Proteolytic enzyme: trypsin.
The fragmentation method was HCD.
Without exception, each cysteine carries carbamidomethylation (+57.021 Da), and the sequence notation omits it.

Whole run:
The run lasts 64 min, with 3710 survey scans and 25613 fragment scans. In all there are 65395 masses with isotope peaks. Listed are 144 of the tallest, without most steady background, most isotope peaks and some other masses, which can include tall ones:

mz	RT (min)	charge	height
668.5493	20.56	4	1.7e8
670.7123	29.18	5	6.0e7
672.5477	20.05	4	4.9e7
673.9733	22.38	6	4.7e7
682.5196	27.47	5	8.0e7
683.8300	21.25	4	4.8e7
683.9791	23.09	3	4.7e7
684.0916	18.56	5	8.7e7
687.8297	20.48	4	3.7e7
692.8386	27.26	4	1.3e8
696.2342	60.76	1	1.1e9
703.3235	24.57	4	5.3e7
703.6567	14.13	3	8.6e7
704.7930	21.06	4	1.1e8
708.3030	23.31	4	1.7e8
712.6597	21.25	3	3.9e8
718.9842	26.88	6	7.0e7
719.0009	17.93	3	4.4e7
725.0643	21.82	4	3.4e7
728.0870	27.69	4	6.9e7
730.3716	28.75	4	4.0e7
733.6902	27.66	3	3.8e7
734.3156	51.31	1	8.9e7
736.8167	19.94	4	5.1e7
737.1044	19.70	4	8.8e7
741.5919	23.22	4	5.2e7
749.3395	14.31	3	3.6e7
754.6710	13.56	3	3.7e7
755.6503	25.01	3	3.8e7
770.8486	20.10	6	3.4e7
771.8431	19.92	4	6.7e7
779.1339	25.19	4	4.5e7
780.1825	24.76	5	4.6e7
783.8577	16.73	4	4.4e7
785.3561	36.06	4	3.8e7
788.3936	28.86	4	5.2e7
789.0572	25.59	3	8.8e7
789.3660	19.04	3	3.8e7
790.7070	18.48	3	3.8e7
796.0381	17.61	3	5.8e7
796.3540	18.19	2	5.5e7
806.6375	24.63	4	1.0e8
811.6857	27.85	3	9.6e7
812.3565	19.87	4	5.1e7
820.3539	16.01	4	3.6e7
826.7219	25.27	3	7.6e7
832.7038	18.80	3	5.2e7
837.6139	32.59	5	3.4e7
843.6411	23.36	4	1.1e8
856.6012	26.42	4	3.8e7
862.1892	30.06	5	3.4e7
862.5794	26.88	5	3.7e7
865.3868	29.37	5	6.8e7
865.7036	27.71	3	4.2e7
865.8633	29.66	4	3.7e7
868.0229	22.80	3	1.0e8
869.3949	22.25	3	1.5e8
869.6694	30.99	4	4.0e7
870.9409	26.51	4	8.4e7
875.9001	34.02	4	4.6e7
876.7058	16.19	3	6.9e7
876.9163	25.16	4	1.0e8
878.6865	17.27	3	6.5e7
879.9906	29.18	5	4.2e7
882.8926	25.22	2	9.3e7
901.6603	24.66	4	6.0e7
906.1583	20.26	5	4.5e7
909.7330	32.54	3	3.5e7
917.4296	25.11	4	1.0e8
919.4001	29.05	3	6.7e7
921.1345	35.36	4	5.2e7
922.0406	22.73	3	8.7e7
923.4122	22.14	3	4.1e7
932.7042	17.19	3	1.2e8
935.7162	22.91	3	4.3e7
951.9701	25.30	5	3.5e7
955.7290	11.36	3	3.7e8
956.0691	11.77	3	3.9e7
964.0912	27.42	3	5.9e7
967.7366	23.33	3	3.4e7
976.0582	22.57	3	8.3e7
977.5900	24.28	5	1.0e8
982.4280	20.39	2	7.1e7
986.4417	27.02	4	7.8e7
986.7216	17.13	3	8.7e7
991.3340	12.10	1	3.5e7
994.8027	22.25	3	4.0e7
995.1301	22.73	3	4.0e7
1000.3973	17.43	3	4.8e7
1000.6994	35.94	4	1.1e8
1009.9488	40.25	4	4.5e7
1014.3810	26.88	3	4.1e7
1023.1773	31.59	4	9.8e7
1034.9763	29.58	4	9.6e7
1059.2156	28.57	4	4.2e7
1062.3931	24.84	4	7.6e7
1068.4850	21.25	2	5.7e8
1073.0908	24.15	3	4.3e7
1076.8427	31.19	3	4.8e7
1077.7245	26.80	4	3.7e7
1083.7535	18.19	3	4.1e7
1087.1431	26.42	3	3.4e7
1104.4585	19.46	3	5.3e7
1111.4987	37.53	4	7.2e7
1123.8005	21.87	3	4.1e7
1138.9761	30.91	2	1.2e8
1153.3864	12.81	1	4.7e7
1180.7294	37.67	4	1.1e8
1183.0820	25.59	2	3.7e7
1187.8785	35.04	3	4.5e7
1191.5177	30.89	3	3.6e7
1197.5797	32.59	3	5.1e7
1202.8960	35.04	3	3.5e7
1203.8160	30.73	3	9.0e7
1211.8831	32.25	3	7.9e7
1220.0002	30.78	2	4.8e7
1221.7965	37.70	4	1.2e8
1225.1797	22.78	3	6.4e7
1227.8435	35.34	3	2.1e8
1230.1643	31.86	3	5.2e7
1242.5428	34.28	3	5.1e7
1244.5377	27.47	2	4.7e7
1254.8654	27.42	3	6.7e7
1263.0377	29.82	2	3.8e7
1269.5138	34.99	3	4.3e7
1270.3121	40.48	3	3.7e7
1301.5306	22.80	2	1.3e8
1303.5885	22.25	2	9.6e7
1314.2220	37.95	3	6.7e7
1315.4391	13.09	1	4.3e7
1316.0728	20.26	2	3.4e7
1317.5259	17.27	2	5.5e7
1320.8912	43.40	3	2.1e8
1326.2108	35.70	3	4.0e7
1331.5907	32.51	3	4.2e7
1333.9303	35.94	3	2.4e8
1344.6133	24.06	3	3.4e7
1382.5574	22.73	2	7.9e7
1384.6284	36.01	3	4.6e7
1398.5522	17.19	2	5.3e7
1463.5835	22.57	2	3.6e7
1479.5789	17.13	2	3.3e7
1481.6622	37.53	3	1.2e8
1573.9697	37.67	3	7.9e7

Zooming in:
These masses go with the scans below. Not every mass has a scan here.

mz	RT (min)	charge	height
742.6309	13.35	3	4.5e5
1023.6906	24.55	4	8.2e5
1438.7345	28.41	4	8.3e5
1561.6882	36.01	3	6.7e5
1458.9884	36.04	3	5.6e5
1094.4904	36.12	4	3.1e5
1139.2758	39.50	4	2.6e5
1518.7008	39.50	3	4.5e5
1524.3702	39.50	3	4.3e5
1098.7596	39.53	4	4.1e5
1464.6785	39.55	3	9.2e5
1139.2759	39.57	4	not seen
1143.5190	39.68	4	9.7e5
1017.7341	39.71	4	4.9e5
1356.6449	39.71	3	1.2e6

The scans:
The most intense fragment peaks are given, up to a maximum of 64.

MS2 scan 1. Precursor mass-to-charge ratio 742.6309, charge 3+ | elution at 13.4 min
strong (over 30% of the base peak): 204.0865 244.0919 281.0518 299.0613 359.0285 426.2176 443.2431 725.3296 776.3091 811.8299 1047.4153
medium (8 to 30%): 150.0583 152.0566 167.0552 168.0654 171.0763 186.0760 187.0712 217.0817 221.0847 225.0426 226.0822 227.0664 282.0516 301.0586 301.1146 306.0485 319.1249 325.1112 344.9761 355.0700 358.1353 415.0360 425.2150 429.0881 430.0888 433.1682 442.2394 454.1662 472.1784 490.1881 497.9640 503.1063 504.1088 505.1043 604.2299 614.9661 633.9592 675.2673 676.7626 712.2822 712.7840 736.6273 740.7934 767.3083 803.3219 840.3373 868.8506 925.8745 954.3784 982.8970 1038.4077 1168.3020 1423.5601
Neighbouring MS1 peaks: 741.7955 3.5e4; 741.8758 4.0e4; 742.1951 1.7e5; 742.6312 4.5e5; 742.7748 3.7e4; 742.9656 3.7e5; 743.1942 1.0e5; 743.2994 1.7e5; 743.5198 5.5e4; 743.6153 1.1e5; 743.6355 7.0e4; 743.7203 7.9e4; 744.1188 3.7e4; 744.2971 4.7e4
Peptide call: TDNAGDQHGGGGGGGGGAGAAGGGGGGEN 90%
Peaks accounted for:
- 1047.4153: b28^2+
- 776.3091: b20^2+
- 244.0919: y2-H2O
- 811.8299: b21^2+
- 604.2299: y8
- 982.8970: b27^2+
- 736.6273: parent-H2O^3+
- 301.1146: y3-H2O
- 712.7840: b18^2+ 13C
- 712.2822: b18^2+
- 803.3219: y11
- 217.0817: b2
- 675.2673: y9
- 490.1881: y6
- 1423.5601: b18
- 925.8745: b25^2+
- 767.3083: b20-H2O^2+
- 954.3784: b26^2+
- 740.7934: b19^2+
- 676.7626: b17^2+
- 319.1249: y3
- 433.1682: y5
- 358.1353: y4-H2O
- 868.8506: b23^2+
- 1038.4077: b28-H2O^2+
- 840.3373: b22^2+
- 472.1784: y6-H2O

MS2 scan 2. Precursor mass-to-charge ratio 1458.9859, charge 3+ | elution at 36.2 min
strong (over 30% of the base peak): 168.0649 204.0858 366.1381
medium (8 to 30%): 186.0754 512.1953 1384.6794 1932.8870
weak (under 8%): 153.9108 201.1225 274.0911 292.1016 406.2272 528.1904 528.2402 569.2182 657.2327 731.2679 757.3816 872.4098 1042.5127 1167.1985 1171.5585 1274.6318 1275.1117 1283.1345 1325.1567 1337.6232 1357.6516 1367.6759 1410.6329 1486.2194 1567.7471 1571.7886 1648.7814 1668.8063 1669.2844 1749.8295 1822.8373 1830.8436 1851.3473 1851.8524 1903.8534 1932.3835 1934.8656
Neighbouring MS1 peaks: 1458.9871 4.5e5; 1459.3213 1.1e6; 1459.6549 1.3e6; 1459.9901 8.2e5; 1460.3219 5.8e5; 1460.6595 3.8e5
Peptide call: DLQGNPIANATISVEGIDHDVTSAK, glycosylated (about 1810 Da of glycan, composition uncertain) 90%
Peaks accounted for:
- 204.0858: HexNAc oxonium
- 366.1381: HexHexNAc oxonium
- 168.0649: HexNAc-2H2O oxonium
- 186.0754: HexNAc-H2O oxonium
- 1384.6794: Y1^2+
- 512.1953: HexHexNAcFuc oxonium
- 1486.2194: Y2^2+
- 1357.6516: y13
- 1283.1345: Y0^2+
- 528.1904: Hex2HexNAc oxonium
- 757.3816: y7
- 1042.5127: y10
- 872.4098: y8
- 1171.5585: y11
- 1571.7886: y15
- 528.2402: b5
- 201.1225: a2
- 406.2272: y4

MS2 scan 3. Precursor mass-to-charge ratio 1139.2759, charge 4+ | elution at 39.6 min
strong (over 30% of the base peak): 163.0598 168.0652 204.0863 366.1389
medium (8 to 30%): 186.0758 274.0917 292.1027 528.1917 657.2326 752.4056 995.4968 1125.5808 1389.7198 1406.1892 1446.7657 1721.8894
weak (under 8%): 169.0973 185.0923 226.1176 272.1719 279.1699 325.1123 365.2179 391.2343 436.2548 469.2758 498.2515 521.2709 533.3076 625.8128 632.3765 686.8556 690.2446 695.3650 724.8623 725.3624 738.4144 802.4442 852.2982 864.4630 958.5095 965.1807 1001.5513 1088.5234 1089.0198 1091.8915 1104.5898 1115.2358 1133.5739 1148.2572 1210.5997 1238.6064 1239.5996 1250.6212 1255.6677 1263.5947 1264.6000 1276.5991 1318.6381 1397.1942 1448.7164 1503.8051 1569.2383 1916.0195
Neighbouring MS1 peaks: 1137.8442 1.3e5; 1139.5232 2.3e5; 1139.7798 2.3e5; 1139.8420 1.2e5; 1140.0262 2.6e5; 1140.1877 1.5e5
Peptide call: unknown

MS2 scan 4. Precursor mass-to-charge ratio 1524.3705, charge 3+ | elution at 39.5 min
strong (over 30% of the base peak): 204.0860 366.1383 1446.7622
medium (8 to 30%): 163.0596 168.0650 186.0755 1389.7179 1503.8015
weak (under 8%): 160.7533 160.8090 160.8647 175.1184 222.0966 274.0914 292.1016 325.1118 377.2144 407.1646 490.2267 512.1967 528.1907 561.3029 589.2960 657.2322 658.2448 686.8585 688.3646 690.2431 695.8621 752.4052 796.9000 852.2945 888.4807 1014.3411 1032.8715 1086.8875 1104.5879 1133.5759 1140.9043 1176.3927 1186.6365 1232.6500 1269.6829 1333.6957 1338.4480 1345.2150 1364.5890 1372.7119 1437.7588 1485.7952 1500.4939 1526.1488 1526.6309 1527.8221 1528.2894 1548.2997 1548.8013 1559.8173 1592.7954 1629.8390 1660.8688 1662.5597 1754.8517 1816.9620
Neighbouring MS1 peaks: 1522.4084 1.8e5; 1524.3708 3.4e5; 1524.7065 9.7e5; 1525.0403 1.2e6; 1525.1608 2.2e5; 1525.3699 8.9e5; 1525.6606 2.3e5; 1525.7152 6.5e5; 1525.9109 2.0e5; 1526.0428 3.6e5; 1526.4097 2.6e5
Peptide call: VPTSGFVSLTSGVTGIPTSPVTNLTTR plus an N-glycan near 1882 Da; its composition is open 90%
Peaks accounted for:
- 204.0860: HexNAc oxonium
- 1446.7622: Y1^2+
- 366.1383: HexHexNAc oxonium
- 168.0650: HexNAc-2H2O oxonium
- 186.0755: HexNAc-H2O oxonium
- 1503.8015: b16
- 528.1907: Hex2HexNAc oxonium
- 274.0914: NeuAc-H2O oxonium
- 589.2960: b6
- 1548.8013: Y2^2+ 13C
- 688.3646: b7
- 512.1967: HexHexNAcFuc oxonium
- 1232.6500: b13
- 490.2267: int PTSGF
- 292.1016: NeuAc oxonium
- 175.1184: y1
- 657.2322: HexHexNAcNeuAc oxonium
- 1345.2150: Y0^2+
- 561.3029: a6
- 1186.6365: y11
- 1548.2997: Y2^2+
- 377.2144: y3
- 1133.5759: b12
- 888.4807: b9
- 1485.7952: b16-H2O
- 1333.6957: b14
- 1372.7119: b15-H2O

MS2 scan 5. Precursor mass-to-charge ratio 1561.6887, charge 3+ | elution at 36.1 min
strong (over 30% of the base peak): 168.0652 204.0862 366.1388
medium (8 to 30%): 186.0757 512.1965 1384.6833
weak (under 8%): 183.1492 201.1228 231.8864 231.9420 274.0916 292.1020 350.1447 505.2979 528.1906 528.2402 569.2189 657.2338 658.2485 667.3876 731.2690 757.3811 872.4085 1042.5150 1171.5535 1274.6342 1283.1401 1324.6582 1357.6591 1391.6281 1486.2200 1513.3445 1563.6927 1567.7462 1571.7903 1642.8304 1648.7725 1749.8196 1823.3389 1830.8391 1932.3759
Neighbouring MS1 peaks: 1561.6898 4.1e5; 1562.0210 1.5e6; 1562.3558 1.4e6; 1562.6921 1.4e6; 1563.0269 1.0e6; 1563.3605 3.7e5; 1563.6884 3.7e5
Peptide call: DLQGNPIANATISVEGIDHDVTSAK carrying about 2118 Da of N-glycan of unsettled composition 90%
Peaks accounted for:
- 204.0862: HexNAc oxonium
- 366.1388: HexHexNAc oxonium
- 168.0652: HexNAc-2H2O oxonium
- 186.0757: HexNAc-H2O oxonium
- 512.1965: HexHexNAcFuc oxonium
- 1384.6833: Y1^2+
- 1486.2200: Y2^2+
- 1357.6591: y13
- 528.1906: Hex2HexNAc oxonium
- 1283.1401: Y0^2+
- 757.3811: y7
- 1042.5150: y10
- 872.4085: y8
- 1171.5535: y11
- 528.2402: b5
- 1571.7903: y15
- 201.1228: a2
- 1642.8304: y16
- 505.2979: y5

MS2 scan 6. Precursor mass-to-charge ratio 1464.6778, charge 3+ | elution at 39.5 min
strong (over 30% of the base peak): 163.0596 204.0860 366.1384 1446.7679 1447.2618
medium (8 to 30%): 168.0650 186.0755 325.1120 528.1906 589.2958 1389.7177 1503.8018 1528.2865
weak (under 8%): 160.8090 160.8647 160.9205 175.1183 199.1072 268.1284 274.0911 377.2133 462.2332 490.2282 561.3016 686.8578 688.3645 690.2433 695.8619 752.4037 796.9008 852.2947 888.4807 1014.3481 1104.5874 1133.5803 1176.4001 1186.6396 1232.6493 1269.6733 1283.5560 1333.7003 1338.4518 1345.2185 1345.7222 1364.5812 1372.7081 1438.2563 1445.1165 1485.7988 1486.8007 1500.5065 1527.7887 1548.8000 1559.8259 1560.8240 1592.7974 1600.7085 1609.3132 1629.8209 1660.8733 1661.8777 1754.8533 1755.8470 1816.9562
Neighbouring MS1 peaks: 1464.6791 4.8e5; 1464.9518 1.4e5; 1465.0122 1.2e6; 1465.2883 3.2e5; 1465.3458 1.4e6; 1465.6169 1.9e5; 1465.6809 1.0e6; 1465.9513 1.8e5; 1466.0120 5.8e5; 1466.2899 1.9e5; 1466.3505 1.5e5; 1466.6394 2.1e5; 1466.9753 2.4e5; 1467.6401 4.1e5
Peptide call: VPTSGFVSLTSGVTGIPTSPVTNLTTR plus an N-glycan near 1703 Da; its composition is open 90%
Peaks accounted for:
- 1447.2618: Y1^2+ 13C
- 204.0860: HexNAc oxonium
- 1446.7679: Y1^2+
- 366.1384: HexHexNAc oxonium
- 168.0650: HexNAc-2H2O oxonium
- 1503.8018: b16
- 186.0755: HexNAc-H2O oxonium
- 528.1906: Hex2HexNAc oxonium
- 589.2958: b6
- 1345.7222: Y0^2+ 13C
- 688.3645: b7
- 1232.6493: b13
- 490.2282: int PTSGF
- 175.1183: y1
- 888.4807: b9
- 377.2133: y3
- 1186.6396: y11
- 561.3016: a6
- 1133.5803: b12
- 1372.7081: b15-H2O
- 1486.8007: b16-H2O 13C
- 1485.7988: b16-H2O
- 199.1072: int PT
- 1345.2185: Y0^2+
- 1333.7003: b14

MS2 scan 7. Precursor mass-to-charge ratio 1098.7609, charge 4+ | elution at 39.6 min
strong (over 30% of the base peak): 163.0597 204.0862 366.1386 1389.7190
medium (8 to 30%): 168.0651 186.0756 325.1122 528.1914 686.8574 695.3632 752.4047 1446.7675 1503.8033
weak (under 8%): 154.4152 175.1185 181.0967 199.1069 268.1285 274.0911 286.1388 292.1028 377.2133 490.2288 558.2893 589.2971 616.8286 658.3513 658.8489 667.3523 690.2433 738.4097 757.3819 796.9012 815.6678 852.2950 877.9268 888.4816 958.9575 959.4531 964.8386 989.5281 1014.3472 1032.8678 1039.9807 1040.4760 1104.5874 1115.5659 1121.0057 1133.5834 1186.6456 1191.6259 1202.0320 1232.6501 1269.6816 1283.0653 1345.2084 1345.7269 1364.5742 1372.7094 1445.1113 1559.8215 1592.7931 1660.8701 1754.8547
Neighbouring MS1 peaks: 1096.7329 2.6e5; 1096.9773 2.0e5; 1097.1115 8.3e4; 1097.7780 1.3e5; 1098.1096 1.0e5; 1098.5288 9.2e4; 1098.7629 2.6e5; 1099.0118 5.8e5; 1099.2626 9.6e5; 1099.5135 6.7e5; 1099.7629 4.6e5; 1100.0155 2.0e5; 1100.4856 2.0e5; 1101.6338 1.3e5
Peptide call: no reliable match

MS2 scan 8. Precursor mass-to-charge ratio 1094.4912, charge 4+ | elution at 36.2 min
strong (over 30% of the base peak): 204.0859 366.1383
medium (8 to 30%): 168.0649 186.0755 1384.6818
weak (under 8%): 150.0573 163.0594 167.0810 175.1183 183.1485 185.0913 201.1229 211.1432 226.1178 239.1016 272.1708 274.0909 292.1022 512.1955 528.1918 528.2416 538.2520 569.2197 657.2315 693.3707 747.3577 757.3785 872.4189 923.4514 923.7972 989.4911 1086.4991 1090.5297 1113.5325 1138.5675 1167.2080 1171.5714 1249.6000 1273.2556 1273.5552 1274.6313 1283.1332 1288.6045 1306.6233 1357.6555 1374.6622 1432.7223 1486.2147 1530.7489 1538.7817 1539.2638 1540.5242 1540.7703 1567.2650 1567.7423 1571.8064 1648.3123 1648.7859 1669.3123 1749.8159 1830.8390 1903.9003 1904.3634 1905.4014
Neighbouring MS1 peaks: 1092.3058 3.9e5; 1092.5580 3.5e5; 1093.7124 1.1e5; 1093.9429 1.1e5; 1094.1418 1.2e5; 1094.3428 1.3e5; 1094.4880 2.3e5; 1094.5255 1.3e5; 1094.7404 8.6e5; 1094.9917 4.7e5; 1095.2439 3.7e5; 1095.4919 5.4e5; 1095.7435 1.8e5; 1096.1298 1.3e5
Peptide call: DLQGNPIANATISVEGIDHDVTSAK carrying about 1810 Da of N-glycan of unsettled composition 90%
Peaks accounted for:
- 204.0859: HexNAc oxonium
- 366.1383: HexHexNAc oxonium
- 168.0649: HexNAc-2H2O oxonium
- 186.0755: HexNAc-H2O oxonium
- 1384.6818: Y1^2+
- 512.1955: HexHexNAcFuc oxonium
- 1486.2147: Y2^2+
- 1357.6555: y13
- 528.1918: Hex2HexNAc oxonium
- 183.1485: int PI-CO
- 1283.1332: Y0^2+
- 757.3785: y7
- 923.4514: b9
- 528.2416: b5
- 1171.5714: y11
- 872.4189: y8
- 1567.2650: Y3^2+
- 201.1229: a2
- 1571.8064: y15
- 211.1432: int PI

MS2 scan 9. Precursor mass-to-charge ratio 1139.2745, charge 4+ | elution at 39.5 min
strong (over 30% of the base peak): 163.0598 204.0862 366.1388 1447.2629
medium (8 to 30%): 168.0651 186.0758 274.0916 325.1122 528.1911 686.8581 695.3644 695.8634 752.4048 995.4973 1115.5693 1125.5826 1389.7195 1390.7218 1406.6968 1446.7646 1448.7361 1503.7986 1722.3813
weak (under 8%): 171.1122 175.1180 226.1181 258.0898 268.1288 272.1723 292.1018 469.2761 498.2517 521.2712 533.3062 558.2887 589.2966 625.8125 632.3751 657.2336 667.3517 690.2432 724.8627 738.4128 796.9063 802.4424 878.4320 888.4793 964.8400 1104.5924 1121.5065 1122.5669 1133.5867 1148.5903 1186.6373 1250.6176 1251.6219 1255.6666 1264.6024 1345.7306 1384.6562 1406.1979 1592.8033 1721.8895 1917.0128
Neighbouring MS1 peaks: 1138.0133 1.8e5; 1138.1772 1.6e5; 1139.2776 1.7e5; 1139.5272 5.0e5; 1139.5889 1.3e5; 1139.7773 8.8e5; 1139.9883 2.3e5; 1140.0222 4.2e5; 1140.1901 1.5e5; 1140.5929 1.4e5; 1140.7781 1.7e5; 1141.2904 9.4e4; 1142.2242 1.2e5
Peptide call: unassigned

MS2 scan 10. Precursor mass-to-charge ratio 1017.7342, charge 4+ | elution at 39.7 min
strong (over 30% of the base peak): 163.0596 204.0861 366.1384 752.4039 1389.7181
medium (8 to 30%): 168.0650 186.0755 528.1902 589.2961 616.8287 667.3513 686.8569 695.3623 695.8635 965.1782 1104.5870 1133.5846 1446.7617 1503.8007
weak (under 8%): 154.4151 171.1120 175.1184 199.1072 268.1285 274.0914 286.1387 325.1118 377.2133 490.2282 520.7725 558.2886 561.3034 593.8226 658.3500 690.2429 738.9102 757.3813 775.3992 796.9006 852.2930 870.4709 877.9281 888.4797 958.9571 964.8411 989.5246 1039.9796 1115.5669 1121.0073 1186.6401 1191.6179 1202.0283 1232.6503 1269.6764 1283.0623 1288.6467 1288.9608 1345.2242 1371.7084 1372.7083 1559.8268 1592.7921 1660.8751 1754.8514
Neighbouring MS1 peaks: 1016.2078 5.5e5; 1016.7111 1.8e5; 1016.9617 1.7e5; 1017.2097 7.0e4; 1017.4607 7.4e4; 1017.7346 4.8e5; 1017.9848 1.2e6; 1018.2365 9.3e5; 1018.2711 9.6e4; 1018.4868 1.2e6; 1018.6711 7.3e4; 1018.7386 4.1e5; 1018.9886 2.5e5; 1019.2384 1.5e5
Peptide call: VPTSGFVSLTSGVTGIPTSPVTN[Glycan:HexNAc2Hex6]LTTR 90%
Peaks accounted for:
- 204.0861: HexNAc oxonium
- 366.1384: HexHexNAc oxonium
- 168.0650: HexNAc-2H2O oxonium
- 1446.7617: Y1^2+
- 186.0755: HexNAc-H2O oxonium
- 1503.8007: b16
- 528.1902: Hex2HexNAc oxonium
- 965.1782: Y1^3+ 13C
- 1133.5846: b12
- 589.2961: b6
- 1232.6503: b13
- 1186.6401: y11
- 888.4797: b9
- 377.2133: y3
- 268.1285: int PTS-H2O
- 964.8411: Y1^3+
- 1372.7083: b15-H2O
- 1345.2242: Y0^2+
- 775.3992: b8
- 1115.5669: b12-H2O
- 593.8226: y11^2+
- 561.3034: a6
- 199.1072: int PT
- 989.5246: b10
- 175.1184: y1
- 286.1387: int PTS
- 171.1120: int GI
- 870.4709: b9-H2O
- 757.3813: b8-H2O
- 490.2282: int PTSGF

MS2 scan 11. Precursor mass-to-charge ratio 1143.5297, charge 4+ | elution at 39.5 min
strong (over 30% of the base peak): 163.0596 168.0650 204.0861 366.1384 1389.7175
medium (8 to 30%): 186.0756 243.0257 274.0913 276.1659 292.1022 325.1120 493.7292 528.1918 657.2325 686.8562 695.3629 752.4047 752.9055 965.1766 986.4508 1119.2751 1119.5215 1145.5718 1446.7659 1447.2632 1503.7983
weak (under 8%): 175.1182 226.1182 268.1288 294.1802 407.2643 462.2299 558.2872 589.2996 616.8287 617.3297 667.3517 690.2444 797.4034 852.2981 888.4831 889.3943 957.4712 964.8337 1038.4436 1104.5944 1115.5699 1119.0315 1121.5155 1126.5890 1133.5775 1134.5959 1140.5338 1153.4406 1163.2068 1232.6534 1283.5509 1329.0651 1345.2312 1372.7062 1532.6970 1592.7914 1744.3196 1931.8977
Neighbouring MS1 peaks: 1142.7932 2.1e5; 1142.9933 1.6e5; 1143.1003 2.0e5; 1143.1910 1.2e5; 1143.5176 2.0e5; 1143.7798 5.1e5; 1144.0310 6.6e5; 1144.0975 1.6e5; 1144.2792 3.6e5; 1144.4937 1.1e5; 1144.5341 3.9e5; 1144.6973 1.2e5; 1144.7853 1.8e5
Peptide call: VPTSGFVSLTSGVTGIPTSPVTNLTTR plus an N-glycan near 1882 Da; its composition is open 90%
Peaks accounted for:
- 204.0861: HexNAc oxonium
- 366.1384: HexHexNAc oxonium
- 168.0650: HexNAc-2H2O oxonium
- 1447.2632: Y1^2+ 13C
- 274.0913: NeuAc-H2O oxonium
- 186.0756: HexNAc-H2O oxonium
- 276.1659: y2
- 1446.7659: Y1^2+
- 1503.7983: b16
- 657.2325: HexHexNAcNeuAc oxonium
- 528.1918: Hex2HexNAc oxonium
- 965.1766: Y1^3+ 13C
- 292.1022: NeuAc oxonium
- 1133.5775: b12
- 589.2996: b6
- 175.1182: y1
- 1345.2312: Y0^2+
- 1115.5699: b12-H2O
- 964.8337: Y1^3+
- 1232.6534: b13
- 1372.7062: b15-H2O
- 888.4831: b9

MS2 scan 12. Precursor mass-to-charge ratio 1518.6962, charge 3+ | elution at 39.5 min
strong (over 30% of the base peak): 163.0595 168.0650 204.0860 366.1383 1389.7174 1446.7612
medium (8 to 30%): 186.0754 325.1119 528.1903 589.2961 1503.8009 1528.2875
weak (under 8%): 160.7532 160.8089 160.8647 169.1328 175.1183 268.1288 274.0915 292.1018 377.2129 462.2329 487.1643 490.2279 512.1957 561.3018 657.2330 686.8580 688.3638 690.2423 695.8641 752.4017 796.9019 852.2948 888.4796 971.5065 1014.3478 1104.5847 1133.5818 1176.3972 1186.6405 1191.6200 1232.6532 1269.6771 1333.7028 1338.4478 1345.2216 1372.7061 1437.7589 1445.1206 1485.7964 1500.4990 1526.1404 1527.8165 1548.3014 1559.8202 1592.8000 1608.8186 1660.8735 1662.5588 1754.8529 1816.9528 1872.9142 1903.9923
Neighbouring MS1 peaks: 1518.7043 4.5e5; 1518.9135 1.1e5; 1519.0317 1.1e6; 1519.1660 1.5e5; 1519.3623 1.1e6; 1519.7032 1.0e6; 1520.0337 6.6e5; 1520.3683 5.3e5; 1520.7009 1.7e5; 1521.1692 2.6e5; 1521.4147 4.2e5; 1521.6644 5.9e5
Peptide call: VPTSGFVSLTSGVTGIPTSPVTNLTTR with an N-glycan of about 1865 Da, composition not settled 90%
Peaks accounted for:
- 204.0860: HexNAc oxonium
- 1446.7612: Y1^2+
- 366.1383: HexHexNAc oxonium
- 168.0650: HexNAc-2H2O oxonium
- 1503.8009: b16
- 186.0754: HexNAc-H2O oxonium
- 528.1903: Hex2HexNAc oxonium
- 589.2961: b6
- 688.3638: b7
- 1232.6532: b13
- 561.3018: a6
- 1345.2216: Y0^2+
- 1186.6405: y11
- 490.2279: int PTSGF
- 1548.3014: Y2^2+
- 377.2129: y3
- 1133.5818: b12
- 175.1183: y1
- 888.4796: b9
- 1372.7061: b15-H2O
- 1485.7964: b16-H2O
- 1333.7028: b14
- 169.1328: a2

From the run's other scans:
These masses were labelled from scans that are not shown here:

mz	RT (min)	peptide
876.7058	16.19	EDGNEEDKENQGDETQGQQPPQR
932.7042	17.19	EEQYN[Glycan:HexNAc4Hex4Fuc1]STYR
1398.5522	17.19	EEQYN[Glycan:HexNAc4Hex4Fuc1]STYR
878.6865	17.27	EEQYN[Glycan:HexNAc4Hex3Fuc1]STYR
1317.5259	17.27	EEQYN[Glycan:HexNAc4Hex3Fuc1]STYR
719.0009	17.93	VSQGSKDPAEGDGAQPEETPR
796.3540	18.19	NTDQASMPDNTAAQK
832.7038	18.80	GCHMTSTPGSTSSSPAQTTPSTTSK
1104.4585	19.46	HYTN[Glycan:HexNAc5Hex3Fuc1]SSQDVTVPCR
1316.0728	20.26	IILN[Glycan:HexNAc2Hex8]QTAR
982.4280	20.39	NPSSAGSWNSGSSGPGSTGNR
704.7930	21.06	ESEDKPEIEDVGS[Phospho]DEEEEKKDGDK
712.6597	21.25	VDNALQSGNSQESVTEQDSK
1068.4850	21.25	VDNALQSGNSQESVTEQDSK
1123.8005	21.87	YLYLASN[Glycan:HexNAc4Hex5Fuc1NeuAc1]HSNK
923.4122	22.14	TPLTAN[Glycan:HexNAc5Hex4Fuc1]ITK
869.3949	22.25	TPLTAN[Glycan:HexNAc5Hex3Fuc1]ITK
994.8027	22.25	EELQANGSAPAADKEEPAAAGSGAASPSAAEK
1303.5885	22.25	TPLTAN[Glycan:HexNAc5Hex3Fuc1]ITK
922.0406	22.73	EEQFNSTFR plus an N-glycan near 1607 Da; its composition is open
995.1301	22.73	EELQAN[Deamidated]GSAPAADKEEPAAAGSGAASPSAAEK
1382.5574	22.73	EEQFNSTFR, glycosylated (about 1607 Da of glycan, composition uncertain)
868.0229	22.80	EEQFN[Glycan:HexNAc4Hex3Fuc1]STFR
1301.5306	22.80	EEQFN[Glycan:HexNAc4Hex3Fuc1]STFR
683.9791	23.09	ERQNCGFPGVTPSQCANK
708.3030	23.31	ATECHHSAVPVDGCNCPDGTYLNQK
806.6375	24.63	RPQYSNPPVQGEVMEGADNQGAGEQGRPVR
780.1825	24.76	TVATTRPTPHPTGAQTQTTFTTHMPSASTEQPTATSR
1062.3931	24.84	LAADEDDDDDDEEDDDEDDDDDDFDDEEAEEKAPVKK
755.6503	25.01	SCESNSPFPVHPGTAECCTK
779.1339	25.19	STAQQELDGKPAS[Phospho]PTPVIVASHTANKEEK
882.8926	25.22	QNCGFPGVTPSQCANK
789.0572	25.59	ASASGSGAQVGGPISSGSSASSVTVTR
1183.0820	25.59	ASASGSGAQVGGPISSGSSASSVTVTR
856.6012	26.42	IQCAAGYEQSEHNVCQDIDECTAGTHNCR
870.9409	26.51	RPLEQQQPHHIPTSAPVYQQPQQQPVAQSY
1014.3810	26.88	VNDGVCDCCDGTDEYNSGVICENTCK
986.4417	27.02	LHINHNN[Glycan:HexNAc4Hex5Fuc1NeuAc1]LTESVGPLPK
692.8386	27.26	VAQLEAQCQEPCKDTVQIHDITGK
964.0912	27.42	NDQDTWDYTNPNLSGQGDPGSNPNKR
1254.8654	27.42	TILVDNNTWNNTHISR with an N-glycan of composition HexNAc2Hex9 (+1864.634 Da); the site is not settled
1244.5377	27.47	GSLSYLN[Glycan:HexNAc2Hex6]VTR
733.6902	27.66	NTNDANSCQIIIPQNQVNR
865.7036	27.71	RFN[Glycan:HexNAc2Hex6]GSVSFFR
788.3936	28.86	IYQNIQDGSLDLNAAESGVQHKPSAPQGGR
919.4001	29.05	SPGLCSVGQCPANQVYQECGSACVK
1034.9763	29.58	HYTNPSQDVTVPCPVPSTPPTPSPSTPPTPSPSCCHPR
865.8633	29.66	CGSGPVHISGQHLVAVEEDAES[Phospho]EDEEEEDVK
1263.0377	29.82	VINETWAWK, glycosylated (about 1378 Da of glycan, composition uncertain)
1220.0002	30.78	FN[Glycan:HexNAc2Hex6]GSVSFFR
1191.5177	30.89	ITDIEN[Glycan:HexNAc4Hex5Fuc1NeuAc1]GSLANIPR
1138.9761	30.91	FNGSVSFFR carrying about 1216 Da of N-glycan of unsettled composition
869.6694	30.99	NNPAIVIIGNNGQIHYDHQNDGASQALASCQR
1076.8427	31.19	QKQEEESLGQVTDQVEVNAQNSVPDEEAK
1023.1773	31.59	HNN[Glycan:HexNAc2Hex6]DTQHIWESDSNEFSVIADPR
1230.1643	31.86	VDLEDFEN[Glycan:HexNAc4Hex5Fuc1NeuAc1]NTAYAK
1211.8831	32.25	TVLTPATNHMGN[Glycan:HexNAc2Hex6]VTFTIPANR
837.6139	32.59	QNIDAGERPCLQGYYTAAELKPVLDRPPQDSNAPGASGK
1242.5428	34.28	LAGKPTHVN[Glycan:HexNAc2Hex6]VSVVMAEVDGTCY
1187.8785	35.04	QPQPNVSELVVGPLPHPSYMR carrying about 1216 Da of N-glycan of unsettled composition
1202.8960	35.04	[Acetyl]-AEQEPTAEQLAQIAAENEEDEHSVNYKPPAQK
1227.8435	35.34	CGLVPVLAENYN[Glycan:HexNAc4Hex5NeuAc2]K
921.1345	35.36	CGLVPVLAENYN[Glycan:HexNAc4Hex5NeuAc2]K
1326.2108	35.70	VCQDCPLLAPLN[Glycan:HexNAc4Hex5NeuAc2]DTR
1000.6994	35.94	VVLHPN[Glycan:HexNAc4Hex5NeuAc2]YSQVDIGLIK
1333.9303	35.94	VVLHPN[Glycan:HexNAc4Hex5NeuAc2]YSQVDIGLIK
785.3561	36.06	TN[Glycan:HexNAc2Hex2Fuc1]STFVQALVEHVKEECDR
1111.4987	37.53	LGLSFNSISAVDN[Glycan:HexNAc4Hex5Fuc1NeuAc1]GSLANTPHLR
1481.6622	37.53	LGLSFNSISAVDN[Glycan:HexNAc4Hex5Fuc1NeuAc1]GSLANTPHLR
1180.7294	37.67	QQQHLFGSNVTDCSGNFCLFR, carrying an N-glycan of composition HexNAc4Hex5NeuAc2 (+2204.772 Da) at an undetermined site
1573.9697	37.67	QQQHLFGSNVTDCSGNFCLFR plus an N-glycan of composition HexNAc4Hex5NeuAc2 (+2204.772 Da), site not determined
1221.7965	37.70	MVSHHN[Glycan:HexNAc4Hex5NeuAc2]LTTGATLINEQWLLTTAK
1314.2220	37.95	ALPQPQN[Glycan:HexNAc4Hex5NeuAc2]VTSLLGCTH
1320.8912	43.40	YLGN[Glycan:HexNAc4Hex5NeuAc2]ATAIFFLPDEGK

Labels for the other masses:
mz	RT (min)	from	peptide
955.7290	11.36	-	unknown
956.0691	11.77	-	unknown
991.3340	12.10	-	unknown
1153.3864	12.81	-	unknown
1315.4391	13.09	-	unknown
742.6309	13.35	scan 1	TDNAGDQHGGGGGGGGGAGAAGGGGGGEN
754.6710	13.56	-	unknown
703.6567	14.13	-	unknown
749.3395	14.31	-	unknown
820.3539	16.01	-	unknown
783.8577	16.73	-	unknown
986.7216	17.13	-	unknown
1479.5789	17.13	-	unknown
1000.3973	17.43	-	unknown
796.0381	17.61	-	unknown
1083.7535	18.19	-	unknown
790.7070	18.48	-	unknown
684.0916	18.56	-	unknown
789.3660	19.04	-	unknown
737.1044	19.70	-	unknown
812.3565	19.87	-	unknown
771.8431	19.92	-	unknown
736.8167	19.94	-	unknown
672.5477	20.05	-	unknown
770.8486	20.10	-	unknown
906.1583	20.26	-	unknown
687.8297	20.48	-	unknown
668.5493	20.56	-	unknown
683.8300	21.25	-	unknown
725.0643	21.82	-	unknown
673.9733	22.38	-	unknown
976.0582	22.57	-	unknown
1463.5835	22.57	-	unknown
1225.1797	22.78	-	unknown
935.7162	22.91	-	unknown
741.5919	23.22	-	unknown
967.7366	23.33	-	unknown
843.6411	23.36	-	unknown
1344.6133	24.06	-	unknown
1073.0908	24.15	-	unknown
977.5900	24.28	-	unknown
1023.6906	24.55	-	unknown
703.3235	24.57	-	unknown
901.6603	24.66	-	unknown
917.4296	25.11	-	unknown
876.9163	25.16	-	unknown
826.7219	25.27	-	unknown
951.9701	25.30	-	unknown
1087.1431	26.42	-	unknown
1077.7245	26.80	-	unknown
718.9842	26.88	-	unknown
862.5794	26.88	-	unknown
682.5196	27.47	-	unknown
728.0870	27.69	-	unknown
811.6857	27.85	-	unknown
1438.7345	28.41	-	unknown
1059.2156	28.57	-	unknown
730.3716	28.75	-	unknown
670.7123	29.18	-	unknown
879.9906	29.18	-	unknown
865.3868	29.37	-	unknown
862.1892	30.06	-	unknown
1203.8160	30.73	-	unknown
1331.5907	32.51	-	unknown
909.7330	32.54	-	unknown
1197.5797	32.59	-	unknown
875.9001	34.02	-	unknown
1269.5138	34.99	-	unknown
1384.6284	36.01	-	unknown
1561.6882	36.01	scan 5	DLQGNPIANATISVEGIDHDVTSAK carrying about 2118 Da of N-glycan of unsettled composition
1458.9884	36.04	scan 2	DLQGNPIANATISVEGIDHDVTSAK, glycosylated (about 1810 Da of glycan, composition uncertain)
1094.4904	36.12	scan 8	DLQGNPIANATISVEGIDHDVTSAK with an N-glycan of about 1810 Da, composition not settled
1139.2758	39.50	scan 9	unknown
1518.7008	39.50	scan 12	VPTSGFVSLTSGVTGIPTSPVTNLTTR with an N-glycan of about 1865 Da, composition not settled
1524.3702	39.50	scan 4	VPTSGFVSLTSGVTGIPTSPVTNLTTR with an N-glycan of about 1882 Da, composition not settled
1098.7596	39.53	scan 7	unknown
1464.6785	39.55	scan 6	VPTSGFVSLTSGVTGIPTSPVTNLTTR, glycosylated (about 1703 Da of glycan, composition uncertain)
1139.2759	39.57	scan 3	unknown
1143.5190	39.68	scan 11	VPTSGFVSLTSGVTGIPTSPVTNLTTR carrying about 1882 Da of N-glycan of unsettled composition
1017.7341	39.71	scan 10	VPTSGFVSLTSGVTGIPTSPVTN[Glycan:HexNAc2Hex6]LTTR
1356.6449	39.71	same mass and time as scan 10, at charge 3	VPTSGFVSLTSGVTGIPTSPVTN[Glycan:HexNAc2Hex6]LTTR
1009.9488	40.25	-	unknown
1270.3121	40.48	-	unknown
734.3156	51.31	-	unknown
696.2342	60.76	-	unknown